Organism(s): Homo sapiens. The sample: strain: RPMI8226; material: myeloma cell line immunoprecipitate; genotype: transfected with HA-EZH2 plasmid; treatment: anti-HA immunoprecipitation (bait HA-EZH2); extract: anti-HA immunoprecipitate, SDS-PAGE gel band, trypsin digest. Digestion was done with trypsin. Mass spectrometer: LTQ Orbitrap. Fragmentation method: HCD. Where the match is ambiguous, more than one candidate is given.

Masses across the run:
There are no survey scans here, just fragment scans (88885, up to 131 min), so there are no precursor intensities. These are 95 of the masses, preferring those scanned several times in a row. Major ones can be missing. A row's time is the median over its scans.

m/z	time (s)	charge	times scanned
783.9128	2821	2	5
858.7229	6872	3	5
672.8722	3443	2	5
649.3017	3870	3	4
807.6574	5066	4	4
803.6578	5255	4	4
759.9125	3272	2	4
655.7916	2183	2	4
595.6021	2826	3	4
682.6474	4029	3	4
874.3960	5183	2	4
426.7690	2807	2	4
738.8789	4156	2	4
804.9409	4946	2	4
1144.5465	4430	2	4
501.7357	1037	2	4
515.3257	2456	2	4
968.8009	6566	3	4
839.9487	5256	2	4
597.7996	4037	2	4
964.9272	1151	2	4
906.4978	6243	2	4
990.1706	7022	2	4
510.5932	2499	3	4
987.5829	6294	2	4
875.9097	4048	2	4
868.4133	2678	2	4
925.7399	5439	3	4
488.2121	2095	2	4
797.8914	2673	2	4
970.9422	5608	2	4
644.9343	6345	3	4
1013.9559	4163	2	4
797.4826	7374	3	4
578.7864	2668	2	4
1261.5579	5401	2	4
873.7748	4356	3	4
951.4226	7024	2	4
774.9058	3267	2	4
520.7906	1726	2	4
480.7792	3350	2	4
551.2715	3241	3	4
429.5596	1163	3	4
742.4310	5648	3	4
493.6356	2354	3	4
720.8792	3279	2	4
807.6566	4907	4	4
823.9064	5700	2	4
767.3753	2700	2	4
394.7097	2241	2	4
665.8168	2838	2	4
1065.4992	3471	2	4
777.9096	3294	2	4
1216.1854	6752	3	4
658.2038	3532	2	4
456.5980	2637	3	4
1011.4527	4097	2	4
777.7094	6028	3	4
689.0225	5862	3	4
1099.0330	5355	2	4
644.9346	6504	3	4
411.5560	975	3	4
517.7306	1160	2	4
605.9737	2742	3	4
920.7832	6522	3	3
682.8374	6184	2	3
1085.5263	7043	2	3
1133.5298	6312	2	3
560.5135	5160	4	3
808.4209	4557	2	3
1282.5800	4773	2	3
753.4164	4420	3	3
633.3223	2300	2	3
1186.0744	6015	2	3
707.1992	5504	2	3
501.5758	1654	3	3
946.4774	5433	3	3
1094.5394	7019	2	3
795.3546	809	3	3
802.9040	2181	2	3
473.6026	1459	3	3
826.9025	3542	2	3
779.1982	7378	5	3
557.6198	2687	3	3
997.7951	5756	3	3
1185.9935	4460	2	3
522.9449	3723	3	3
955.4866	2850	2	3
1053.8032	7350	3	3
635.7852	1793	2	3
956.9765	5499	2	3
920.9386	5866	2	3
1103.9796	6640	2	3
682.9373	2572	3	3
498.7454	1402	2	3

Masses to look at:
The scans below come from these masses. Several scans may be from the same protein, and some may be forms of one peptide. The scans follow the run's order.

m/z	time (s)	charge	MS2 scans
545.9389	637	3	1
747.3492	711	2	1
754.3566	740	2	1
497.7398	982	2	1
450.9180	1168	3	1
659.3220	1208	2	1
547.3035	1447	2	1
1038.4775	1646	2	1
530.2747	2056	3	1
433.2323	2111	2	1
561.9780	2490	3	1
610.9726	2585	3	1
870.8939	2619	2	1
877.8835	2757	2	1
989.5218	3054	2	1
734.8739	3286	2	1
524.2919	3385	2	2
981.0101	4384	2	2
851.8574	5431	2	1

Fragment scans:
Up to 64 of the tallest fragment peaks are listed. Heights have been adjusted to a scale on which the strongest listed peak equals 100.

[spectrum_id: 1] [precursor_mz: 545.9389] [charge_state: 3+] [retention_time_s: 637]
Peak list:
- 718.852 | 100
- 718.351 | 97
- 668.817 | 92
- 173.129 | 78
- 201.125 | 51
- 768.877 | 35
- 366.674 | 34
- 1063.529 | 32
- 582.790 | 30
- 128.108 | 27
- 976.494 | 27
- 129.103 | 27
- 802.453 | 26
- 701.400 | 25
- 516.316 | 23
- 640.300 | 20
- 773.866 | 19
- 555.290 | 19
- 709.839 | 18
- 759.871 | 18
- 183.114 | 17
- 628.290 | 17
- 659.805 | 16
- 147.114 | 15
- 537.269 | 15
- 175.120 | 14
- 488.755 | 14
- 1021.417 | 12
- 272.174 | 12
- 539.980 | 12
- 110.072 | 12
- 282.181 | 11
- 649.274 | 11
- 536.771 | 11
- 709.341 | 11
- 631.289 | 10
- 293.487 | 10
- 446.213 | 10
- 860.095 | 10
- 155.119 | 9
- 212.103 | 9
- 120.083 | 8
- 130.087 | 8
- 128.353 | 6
Putative IDs:
  VTVGDTSC[Propionamide]TGQGPSKK (confidence 0.90)
Fragment assignments:
718.852 y14++ M+1
718.351 y14++
668.817 y13++
173.129 a2
201.125 b2
768.877 y15++
1063.529 y10
582.790 y11++
976.494 y9
129.103 y1-H2O
802.453 y8
701.400 y7
516.316 y5
640.300 y12++
709.839 y14-NH3++
759.871 y15-H2O++
183.114 b2-H2O
659.805 y13-H2O++
147.114 y1
488.755 y9++
282.181 b3-H2O
709.341 y14-H2O++
446.213 y13+++
130.087 y1-NH3

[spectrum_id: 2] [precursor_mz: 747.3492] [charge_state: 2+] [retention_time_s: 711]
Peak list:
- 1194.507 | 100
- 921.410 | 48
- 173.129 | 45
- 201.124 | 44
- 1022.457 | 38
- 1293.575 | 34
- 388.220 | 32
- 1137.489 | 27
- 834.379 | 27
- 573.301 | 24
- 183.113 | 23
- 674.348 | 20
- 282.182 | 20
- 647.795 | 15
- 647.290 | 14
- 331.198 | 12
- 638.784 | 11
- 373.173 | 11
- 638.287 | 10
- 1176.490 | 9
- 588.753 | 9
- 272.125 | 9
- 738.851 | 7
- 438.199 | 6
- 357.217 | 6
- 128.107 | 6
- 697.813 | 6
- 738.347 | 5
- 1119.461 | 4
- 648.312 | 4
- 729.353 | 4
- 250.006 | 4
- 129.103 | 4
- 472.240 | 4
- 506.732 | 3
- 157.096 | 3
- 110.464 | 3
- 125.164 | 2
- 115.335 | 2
Against scan 1, the neutral mass is about 142.11 Da lighter. The peaks in common include scan 1's b2. Shifted by that mass, divided by the ion's charge: scan 1's y9 to 834.379 (y8 here), y14++ to 647.290 (y13++ here), y15++ to 697.813 (y14++ here).
Putative IDs:
  VTVGDTSC[Carbamidomethyl]TGQGPSK (confidence 0.99)
Fragment assignments:
1194.507 y12
173.129 a2
201.124 b2
1022.457 y10
1293.575 y13
388.220 y4
1137.489 y11
834.379 y8
573.301 y6
183.113 b2-H2O
674.348 y7
282.182 b3-H2O
647.795 y13++ M+1
647.290 y13++
331.198 y3
638.784 y13-NH3++
373.173 internal TVGD
638.287 y13-H2O++
1176.490 y12-H2O
588.753 y12-H2O++
272.125 internal VGD
738.851 prec-H2O++ M+1
357.217 b4
697.813 y14++
738.347 prec-H2O++
129.103 y1-H2O
472.240 b5
157.096 internal VG

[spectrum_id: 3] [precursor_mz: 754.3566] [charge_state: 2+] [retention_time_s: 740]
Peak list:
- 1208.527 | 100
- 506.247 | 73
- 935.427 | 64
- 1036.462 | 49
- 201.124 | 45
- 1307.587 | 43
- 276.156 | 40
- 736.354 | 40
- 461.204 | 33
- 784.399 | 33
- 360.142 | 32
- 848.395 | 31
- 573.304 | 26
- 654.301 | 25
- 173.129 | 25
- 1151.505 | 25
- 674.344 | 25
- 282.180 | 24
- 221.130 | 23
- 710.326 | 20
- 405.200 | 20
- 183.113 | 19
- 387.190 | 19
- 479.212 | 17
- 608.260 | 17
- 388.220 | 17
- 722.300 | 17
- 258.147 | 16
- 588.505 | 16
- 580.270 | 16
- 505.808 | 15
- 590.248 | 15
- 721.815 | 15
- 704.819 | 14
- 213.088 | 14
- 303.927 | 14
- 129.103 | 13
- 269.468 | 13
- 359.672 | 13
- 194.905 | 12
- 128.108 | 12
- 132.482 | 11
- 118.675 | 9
Relative to scan 2, the neutral mass is about 14.01 Da heavier. Recurring here: that scan's b2, y4, y6 and y7. Shifted by that mass: that scan's y8 to 848.395, y10 to 1036.462, y11 to 1151.505, y12 to 1208.527, y13 to 1307.587.
Putative IDs:
  VTVGDTSC[Propionamide]TGQGPSK (confidence 0.90)
Fragment assignments:
1208.527 y12
935.427 b9
1036.462 y10
201.124 b2
1307.587 y13
848.395 y8
573.304 y6
654.301 y13++
173.129 a2
1151.505 y11
674.344 y7
282.180 b3-H2O
183.113 b2-H2O
388.220 y4
258.147 internal TVG
704.819 y14++
129.103 y1-H2O

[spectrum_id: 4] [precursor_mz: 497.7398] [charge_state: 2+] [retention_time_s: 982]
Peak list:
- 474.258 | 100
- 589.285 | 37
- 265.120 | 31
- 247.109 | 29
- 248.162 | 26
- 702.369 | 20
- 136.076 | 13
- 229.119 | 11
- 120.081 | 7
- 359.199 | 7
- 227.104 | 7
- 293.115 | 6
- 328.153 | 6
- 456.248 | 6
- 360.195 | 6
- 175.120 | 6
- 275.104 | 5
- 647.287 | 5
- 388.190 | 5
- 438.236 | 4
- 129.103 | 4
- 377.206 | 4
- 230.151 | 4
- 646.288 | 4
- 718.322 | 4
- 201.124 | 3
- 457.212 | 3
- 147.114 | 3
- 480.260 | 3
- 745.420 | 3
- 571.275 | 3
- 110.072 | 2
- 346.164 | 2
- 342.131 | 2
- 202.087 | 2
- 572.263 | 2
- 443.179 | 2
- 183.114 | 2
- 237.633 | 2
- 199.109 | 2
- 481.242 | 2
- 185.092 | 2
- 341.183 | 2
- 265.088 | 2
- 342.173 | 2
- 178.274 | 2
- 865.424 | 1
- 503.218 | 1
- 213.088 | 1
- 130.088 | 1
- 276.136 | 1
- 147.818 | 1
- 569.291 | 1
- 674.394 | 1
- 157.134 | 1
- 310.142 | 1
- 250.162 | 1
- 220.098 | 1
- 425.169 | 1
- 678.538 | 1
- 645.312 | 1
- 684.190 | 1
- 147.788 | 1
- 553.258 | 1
Putative IDs:
  EYIDPETK (confidence 0.99)
Fragment assignments:
474.258 y4
589.285 y5
265.120 a2
248.162 y2
702.369 y6
136.076 imm(Y)
229.119 y4-NH3++
359.199 y3-H2O
227.104 internal PE
293.115 b2
328.153 internal PET
456.248 y4-H2O
275.104 b2-H2O
388.190 b3-H2O
129.103 y1-H2O
377.206 y3
230.151 y2-H2O
147.114 y1
571.275 y5-H2O
342.131 internal DPE
572.263 y5-NH3
443.179 internal DPET
237.633 y4++
199.109 internal PE-CO
185.092 internal DP-CO
503.218 b4-H2O
213.088 internal DP
130.088 y1-NH3
310.142 internal PET-H2O

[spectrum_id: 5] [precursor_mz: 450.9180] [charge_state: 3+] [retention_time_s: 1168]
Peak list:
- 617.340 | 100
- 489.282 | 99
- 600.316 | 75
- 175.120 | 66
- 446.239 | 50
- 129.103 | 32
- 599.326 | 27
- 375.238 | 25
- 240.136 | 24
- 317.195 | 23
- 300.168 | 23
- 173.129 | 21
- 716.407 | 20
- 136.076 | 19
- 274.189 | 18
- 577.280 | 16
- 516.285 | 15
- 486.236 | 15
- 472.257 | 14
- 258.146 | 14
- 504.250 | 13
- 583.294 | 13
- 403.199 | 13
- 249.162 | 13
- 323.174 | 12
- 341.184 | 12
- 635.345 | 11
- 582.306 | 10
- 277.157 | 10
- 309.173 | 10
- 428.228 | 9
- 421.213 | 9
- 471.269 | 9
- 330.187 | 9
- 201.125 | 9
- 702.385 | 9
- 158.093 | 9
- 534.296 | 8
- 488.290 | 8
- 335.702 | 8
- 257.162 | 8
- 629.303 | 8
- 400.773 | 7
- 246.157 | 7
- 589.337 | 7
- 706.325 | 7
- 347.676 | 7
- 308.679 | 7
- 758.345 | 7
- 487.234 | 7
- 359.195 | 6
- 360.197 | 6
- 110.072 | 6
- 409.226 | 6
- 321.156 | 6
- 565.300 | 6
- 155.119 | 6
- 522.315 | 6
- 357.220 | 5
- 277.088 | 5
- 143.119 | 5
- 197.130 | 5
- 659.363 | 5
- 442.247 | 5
Putative IDs:
  EKYLTVQNTVR (confidence 0.99)
Fragment assignments:
617.340 y5
489.282 y4
600.316 y5-NH3
175.120 y1
599.326 y5-H2O
375.238 y3
240.136 b2-H2O
300.168 y5-H2O++
173.129 internal TV-CO
716.407 y6
136.076 imm(Y)
274.189 y2
516.285 b4-H2O
472.257 y4-NH3
258.146 b2
403.199 b3-H2O
249.162 internal YL-CO
635.345 b5
277.157 internal YL
309.173 y5++
421.213 b3
471.269 y4-H2O
201.125 internal TV
158.093 y1-NH3
534.296 b4
257.162 y2-NH3
359.195 b6-NH3++
409.226 y7++
357.220 y3-H2O

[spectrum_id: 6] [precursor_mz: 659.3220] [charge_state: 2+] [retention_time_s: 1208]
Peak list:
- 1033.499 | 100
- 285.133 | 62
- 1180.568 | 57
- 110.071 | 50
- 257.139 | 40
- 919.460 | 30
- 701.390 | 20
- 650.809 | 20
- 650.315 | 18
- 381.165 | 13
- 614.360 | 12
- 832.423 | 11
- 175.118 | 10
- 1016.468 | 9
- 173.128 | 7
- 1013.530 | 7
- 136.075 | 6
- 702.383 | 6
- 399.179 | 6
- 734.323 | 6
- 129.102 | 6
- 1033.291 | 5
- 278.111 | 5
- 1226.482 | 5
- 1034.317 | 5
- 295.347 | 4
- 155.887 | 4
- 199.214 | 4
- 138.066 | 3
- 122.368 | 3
Putative IDs:
  HFNSMSGPATLR (confidence 0.99)
Fragment assignments:
1033.499 y10
285.133 b2
1180.568 y11
110.071 imm(H)
257.139 a2
919.460 y9
701.390 y7
650.809 prec-NH3++
650.315 prec-H2O++
381.165 b3-H2O
614.360 y6
832.423 y8
175.118 y1
1016.468 y10-NH3
399.179 b3

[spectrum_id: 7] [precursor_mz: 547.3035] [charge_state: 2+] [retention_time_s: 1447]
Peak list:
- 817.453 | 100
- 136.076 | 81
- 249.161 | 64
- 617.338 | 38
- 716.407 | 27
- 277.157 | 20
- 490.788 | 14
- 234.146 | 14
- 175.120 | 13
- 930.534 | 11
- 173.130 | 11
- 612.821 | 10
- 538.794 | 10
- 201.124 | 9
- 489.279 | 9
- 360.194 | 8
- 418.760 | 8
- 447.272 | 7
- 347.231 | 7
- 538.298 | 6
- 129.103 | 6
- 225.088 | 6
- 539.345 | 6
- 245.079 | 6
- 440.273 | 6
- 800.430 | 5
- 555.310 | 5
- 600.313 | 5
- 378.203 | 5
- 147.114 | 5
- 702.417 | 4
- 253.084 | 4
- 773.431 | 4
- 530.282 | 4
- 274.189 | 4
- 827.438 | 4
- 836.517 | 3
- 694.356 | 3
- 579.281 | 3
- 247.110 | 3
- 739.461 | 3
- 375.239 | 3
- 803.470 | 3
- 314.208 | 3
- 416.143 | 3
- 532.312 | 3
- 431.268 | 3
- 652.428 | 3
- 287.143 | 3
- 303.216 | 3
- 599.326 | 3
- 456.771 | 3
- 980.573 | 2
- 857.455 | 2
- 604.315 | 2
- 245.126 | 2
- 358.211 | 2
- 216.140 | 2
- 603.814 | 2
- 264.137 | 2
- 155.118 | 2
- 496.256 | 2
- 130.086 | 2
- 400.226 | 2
Relative to scan 5, this peptide measures about 257.14 Da lighter. Recurring here: that scan's y1, y2, y3, y4, y5 and y6. Moved by the same mass: scan 5's b4 to 277.157 (b2 here), b5 to 378.203 (b3 here).
Putative IDs:
  YLTVQNTVR (confidence 0.99)
Fragment assignments:
817.453 y7
136.076 imm(Y)
249.161 a2
617.338 y5
716.407 y6
277.157 b2
175.120 y1
930.534 y8
173.130 internal TV-CO
538.794 prec-NH3++
201.124 internal TV
489.279 y4
360.194 b3-H2O
538.298 prec-H2O++
800.430 y7-NH3
600.313 y5-NH3
378.203 b3
274.189 y2
375.239 y3
314.208 internal LTV
599.326 y5-H2O
456.771 y8-H2O++
358.211 y3-NH3
400.226 y7-H2O++

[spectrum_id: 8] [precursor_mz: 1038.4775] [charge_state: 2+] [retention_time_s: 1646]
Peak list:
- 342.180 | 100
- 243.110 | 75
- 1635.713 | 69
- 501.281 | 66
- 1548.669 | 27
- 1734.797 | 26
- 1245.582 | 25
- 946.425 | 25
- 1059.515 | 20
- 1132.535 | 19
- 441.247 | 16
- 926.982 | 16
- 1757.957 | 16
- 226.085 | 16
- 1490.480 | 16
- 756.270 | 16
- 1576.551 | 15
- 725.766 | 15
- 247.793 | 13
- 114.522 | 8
Putative IDs:
  NQVVSSTN[Deamidated]GELNTDDPTAGR (confidence 0.85)
  anything else (confidence 0.15)
Fragment assignments:
342.180 b3
243.110 b2
1635.713 y16
501.281 y5
1548.669 y15
1734.797 y17
1245.582 y12
946.425 y9
1059.515 y10
441.247 b4
226.085 b2-NH3

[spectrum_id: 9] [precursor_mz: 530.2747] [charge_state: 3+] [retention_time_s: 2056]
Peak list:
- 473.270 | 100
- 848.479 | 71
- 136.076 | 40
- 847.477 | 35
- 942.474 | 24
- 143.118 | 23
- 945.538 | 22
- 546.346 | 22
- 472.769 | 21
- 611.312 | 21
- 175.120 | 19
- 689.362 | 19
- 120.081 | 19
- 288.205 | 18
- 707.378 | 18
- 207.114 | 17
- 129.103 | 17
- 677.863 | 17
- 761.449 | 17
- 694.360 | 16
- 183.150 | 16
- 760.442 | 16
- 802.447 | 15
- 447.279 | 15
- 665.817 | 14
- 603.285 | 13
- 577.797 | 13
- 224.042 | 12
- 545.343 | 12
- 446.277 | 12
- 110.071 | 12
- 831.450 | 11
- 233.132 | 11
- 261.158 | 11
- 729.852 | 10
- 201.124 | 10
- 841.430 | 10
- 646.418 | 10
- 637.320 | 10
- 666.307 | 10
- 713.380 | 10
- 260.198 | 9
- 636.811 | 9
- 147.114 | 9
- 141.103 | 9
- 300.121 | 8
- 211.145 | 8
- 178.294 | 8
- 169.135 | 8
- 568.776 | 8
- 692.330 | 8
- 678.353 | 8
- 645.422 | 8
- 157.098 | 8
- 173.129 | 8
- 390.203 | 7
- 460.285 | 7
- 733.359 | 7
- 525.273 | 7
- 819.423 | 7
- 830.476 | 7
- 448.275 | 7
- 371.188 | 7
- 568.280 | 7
Putative IDs:
  YASINTHLGIEQSR (confidence 0.90)
Fragment assignments:
136.076 imm(Y)
175.120 y1
689.362 y6
207.114 a2
677.863 y12++
802.447 y7
577.797 y10++
110.071 imm(H)
713.380 y13++

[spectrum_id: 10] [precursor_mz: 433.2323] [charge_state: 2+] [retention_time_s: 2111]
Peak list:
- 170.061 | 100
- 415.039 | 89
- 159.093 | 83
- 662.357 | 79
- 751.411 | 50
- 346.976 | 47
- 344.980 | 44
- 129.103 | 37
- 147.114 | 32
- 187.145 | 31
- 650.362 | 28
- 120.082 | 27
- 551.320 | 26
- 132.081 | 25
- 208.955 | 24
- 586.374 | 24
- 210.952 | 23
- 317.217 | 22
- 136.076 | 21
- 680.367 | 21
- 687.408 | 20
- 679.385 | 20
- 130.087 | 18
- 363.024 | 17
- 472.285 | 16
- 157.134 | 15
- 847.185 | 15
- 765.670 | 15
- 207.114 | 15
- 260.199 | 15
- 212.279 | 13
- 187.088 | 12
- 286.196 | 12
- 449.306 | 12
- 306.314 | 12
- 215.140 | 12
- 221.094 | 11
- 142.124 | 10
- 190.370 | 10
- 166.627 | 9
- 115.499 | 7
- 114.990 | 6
Putative IDs:
  WQAYGLK (confidence 0.99)
Fragment assignments:
159.093 imm(W)
662.357 y6-NH3
129.103 y1-H2O
147.114 y1
551.320 y5
317.217 y3
136.076 imm(Y)
679.385 y6
130.087 y1-NH3
260.199 y2

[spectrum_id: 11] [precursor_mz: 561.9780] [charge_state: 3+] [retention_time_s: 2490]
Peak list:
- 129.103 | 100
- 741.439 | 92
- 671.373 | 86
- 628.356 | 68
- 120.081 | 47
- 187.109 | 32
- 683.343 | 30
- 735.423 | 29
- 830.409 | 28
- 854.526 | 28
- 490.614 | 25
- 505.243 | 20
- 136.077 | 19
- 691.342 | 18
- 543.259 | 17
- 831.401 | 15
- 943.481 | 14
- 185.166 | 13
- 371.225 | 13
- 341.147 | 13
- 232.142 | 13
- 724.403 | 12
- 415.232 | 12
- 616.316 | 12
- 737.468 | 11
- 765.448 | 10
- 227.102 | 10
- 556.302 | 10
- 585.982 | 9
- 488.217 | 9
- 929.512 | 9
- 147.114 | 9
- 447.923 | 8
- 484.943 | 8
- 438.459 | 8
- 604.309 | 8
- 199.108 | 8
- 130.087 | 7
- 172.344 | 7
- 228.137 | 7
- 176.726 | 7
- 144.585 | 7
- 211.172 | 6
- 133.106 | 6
Putative IDs:
  DVKPENFLIGRPGNK (confidence 0.99)
Fragment assignments:
129.103 y1-H2O
741.439 y7
671.373 y12++
628.356 y6
120.081 imm(F)
187.109 a2
683.343 b6
735.423 y13++
830.409 b7
854.526 y8
490.614 y13+++
371.225 y7++
341.147 internal PEN
415.232 y4
227.102 internal PE
556.302 prec-NH3+++
488.217 internal PENF
147.114 y1
199.108 internal PE-CO
130.087 y1-NH3

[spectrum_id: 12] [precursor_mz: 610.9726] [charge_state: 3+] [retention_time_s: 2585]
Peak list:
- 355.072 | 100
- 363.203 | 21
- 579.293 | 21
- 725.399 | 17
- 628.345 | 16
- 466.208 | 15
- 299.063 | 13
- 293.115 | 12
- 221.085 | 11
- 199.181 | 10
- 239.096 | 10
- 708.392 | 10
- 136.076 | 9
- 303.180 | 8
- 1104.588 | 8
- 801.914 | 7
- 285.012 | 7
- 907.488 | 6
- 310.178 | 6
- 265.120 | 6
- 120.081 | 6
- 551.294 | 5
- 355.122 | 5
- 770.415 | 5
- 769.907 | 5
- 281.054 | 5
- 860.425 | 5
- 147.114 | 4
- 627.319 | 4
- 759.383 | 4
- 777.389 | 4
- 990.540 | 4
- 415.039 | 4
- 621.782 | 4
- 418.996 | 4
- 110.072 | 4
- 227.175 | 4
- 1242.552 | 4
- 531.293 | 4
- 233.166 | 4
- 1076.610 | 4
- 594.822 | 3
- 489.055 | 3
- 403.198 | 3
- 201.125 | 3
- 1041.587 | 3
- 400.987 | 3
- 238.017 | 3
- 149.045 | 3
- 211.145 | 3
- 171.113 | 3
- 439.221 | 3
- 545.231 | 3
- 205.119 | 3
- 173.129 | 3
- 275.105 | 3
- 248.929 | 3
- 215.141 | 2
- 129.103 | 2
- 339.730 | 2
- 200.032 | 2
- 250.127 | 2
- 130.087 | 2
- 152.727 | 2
Putative IDs:
  HNDVIPTM[Oxidation]AQGVIEYK (confidence 0.99)
Fragment assignments:
579.293 b5
466.208 b4
708.392 y6
136.076 imm(Y)
907.488 y8
310.178 y2
551.294 a5
860.425 b8-CH4SO
147.114 y1
759.383 b7-H2O
777.389 b7
110.072 imm(H)
439.221 y3
129.103 y1-H2O
130.087 y1-NH3

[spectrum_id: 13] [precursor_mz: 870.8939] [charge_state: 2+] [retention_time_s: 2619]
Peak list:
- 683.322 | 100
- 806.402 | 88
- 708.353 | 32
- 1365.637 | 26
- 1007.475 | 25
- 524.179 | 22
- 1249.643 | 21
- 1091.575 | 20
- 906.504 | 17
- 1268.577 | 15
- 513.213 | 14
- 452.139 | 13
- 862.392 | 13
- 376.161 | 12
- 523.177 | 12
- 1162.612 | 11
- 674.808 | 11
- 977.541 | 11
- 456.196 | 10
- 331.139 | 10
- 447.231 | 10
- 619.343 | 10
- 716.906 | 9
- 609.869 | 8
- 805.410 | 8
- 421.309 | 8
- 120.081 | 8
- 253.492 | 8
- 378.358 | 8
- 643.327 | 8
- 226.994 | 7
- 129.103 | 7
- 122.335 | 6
Putative IDs:
  FGGNPGGFGNQGGFGNSR[Methyl] (confidence 0.35)
  anything else (confidence 0.65)
Fragment assignments:
683.322 y14++
708.353 y7
1365.637 y14
1007.475 y10
1268.577 y13
513.213 b6-NH3
862.392 prec-NH3++
376.161 b4
674.808 y14-NH3++
456.196 b5-NH3
447.231 y4
120.081 imm(F)

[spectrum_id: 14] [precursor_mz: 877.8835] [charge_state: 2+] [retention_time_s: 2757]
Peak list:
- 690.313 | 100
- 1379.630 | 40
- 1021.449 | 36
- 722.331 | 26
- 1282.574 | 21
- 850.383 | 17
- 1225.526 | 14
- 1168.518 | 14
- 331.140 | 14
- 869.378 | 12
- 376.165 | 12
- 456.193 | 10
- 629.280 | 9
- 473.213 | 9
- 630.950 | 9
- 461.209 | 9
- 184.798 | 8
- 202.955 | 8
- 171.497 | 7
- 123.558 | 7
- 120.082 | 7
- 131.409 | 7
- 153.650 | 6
Putative IDs:
  FGGNPGGFGNQGGFGNS[Formyl]R (confidence 0.35)
  anything else (confidence 0.65)
Fragment assignments:
690.313 y14++
1379.630 y14
1021.449 y10
722.331 y7
1282.574 y13
850.383 y8
1225.526 y12
1168.518 y11
869.378 prec-NH3++
376.165 b4
456.193 b5-NH3
473.213 b5
461.209 y4
120.082 imm(F)

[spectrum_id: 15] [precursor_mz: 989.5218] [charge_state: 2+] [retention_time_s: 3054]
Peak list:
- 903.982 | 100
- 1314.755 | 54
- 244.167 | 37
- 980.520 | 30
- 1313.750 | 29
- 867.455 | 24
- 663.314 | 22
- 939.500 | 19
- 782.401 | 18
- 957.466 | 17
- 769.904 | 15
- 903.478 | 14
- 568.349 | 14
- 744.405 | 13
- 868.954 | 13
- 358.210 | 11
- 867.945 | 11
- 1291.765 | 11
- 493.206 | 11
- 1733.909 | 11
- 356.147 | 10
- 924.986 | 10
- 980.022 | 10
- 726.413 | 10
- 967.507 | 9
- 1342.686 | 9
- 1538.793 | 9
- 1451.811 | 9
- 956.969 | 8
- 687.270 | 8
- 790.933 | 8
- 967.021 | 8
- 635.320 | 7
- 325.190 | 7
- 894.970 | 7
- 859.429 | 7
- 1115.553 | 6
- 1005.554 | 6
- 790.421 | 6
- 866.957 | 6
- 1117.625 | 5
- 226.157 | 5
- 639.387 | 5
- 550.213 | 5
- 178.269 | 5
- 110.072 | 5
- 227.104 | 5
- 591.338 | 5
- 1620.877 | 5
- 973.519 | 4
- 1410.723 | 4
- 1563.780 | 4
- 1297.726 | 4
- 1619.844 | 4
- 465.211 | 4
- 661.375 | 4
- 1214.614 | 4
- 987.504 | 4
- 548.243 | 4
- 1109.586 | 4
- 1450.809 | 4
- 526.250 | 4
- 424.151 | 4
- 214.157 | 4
Putative IDs:
  QLPTPVGAVQQDPALSSNR (confidence 0.90)
Fragment assignments:
980.520 prec-H2O++
769.904 y15++
744.405 y7
868.954 y17++
1342.686 y13
1538.793 y15
859.429 y8
1115.553 y10
1214.614 y11
987.504 y9
214.157 a2

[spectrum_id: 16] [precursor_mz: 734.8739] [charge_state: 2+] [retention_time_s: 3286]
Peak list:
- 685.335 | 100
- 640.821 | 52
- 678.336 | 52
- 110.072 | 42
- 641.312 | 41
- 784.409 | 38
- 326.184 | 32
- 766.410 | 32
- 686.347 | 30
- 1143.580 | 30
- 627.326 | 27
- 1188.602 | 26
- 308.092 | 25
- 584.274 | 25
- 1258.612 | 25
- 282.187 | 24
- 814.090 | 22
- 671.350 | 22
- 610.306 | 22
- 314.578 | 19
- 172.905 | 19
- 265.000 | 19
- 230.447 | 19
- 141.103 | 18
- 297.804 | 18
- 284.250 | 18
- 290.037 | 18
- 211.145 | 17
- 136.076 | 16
Putative IDs:
  IPASQTSVPFDHLG (confidence 0.90)
Fragment assignments:
685.335 y6
640.821 b12++
678.336 y13++
110.072 imm(H)
326.184 y3
766.410 b8-H2O
1143.580 b11
1258.612 y12
610.306 internal PFDHL
211.145 b2

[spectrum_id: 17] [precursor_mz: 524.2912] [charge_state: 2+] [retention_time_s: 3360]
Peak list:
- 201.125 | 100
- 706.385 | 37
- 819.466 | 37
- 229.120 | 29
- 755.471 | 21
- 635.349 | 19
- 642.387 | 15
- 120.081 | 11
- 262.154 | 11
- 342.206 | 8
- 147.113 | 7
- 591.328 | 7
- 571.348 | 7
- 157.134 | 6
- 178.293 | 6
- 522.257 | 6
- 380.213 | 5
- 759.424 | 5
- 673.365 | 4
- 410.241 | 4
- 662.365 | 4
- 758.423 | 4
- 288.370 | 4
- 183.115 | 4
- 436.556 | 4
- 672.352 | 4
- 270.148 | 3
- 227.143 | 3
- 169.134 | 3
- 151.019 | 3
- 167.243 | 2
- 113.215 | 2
Putative IDs:
  DILALM[Oxidation]EVK (confidence 0.99)
Fragment assignments:
201.125 a2
706.385 y6
819.466 y7
229.120 b2
755.471 y7-CH4SO
635.349 y5
642.387 y6-CH4SO
342.206 b3
147.113 y1
571.348 y5-CH4SO
522.257 y4
673.365 b6
410.241 y7++

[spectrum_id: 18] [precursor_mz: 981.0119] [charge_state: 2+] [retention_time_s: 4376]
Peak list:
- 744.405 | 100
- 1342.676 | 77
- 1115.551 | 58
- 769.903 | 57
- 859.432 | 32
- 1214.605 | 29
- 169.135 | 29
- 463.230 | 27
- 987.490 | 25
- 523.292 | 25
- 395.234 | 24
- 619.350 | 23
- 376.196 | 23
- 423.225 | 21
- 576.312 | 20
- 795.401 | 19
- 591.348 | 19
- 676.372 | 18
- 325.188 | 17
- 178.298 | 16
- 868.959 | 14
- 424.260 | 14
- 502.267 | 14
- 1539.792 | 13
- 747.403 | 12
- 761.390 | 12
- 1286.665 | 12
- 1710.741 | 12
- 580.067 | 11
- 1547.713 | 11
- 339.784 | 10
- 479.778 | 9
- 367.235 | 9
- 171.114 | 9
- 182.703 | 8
Against scan 15, this peptide measures about 17.02 Da lighter. Recurring here: scan 15's y7, y8, y9, y10, y11, y13, y15++ and y17++.
Putative IDs:
  [Gln->pyro-Glu]-QLPTPVGAVQQDPALSSNR (confidence 0.99)
Fragment assignments:
744.405 y7
1342.676 y13
1115.551 y10
769.903 y15++
859.432 y8
1214.605 y11
463.230 y4
987.490 y9
523.292 internal PTPVGA
395.234 a4
619.350 b6
376.196 y3
423.225 b4
576.312 y5
676.372 b7
325.188 internal PVGA
868.959 y17++
424.260 internal PVGAV
502.267 b5-H2O
747.403 b8
761.390 y15-NH3++
171.114 internal AV

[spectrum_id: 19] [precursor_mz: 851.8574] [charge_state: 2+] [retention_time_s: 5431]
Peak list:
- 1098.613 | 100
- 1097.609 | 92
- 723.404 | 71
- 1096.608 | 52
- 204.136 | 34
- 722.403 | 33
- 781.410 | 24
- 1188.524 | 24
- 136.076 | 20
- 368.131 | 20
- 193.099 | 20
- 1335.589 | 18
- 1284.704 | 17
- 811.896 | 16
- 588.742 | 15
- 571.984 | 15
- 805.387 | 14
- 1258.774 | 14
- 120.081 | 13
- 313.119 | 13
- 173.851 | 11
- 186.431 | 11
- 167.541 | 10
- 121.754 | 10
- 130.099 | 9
Putative IDs:
  GYM[Oxidation]FDYEYDWIGK (confidence 0.90)
Fragment assignments:
204.136 y2
1188.524 y9
136.076 imm(Y)
368.131 b3
193.099 a2
1335.589 y10
120.081 imm(F)

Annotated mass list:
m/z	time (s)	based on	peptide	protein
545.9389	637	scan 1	VTVGDTSC[Propionamide]TGQGPSKK	TARBP2
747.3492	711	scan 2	VTVGDTSC[Carbamidomethyl]TGQGPSK	TARBP2
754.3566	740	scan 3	VTVGDTSC[Propionamide]TGQGPSK	TARBP2
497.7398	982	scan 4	EYIDPETK	CSNK1G3 (or a close relative)
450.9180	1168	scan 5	EKYLTVQNTVR	ACOT9
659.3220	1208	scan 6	HFNSMSGPATLR	ACOT9
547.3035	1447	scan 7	YLTVQNTVR	ACOT9
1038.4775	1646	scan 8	NQVVSSTN[Deamidated]GELNTDDPTAGR	a variant or close relative of CSNK1G3
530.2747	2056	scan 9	YASINTHLGIEQSR	CSNK1E (or a close relative)
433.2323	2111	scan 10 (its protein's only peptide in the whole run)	WQAYGLK	ALKBH1 (rests on one peptide)
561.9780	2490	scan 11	DVKPENFLIGRPGNK	CSNK1G3
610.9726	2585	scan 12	HNDVIPTM[Oxidation]AQGVIEYK	PDK1
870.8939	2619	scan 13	FGGNPGGFGNQGGFGNSR[Methyl] (only a guess)	TARDBP, if the peptide is right
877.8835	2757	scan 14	FGGNPGGFGNQGGFGNS[Formyl]R (only a guess)	TARDBP, if the peptide is right
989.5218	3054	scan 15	QLPTPVGAVQQDPALSSNR	CSNK1G3
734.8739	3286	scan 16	IPASQTSVPFDHLG	CSNK1E
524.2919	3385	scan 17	DILALM[Oxidation]EVK	THAP11
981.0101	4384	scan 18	[Gln->pyro-Glu]-QLPTPVGAVQQDPALSSNR	CSNK1G3
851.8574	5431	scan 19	GYM[Oxidation]FDYEYDWIGK	CSNK1G3

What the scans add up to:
- Scans 1, 2 and 3: 2 peptides of RISC-loading complex subunit TARBP2 (TARBP2, Q15633). These scans cover residues 66-81 of its 366 residues.
- Scans 4, 8, 11, 15, 18 and 19: 5 peptides of Casein kinase I isoform gamma-3 (CSNK1G3, Q9Y6M4) or of its close relatives.
- Scans 5, 6 and 7: 3 peptides of Acyl-coenzyme A thioesterase 9, mitochondrial (ACOT9, Q9Y305). These scans cover residues 102-112 and 421-432 of its 439 residues.
- Scans 9 and 16: 2 peptides of Casein kinase I isoform epsilon (CSNK1E, P49674). These scans cover residues 179-192 and 402-415 of its 416 residues. 1 of the peptides could also come from a close relative.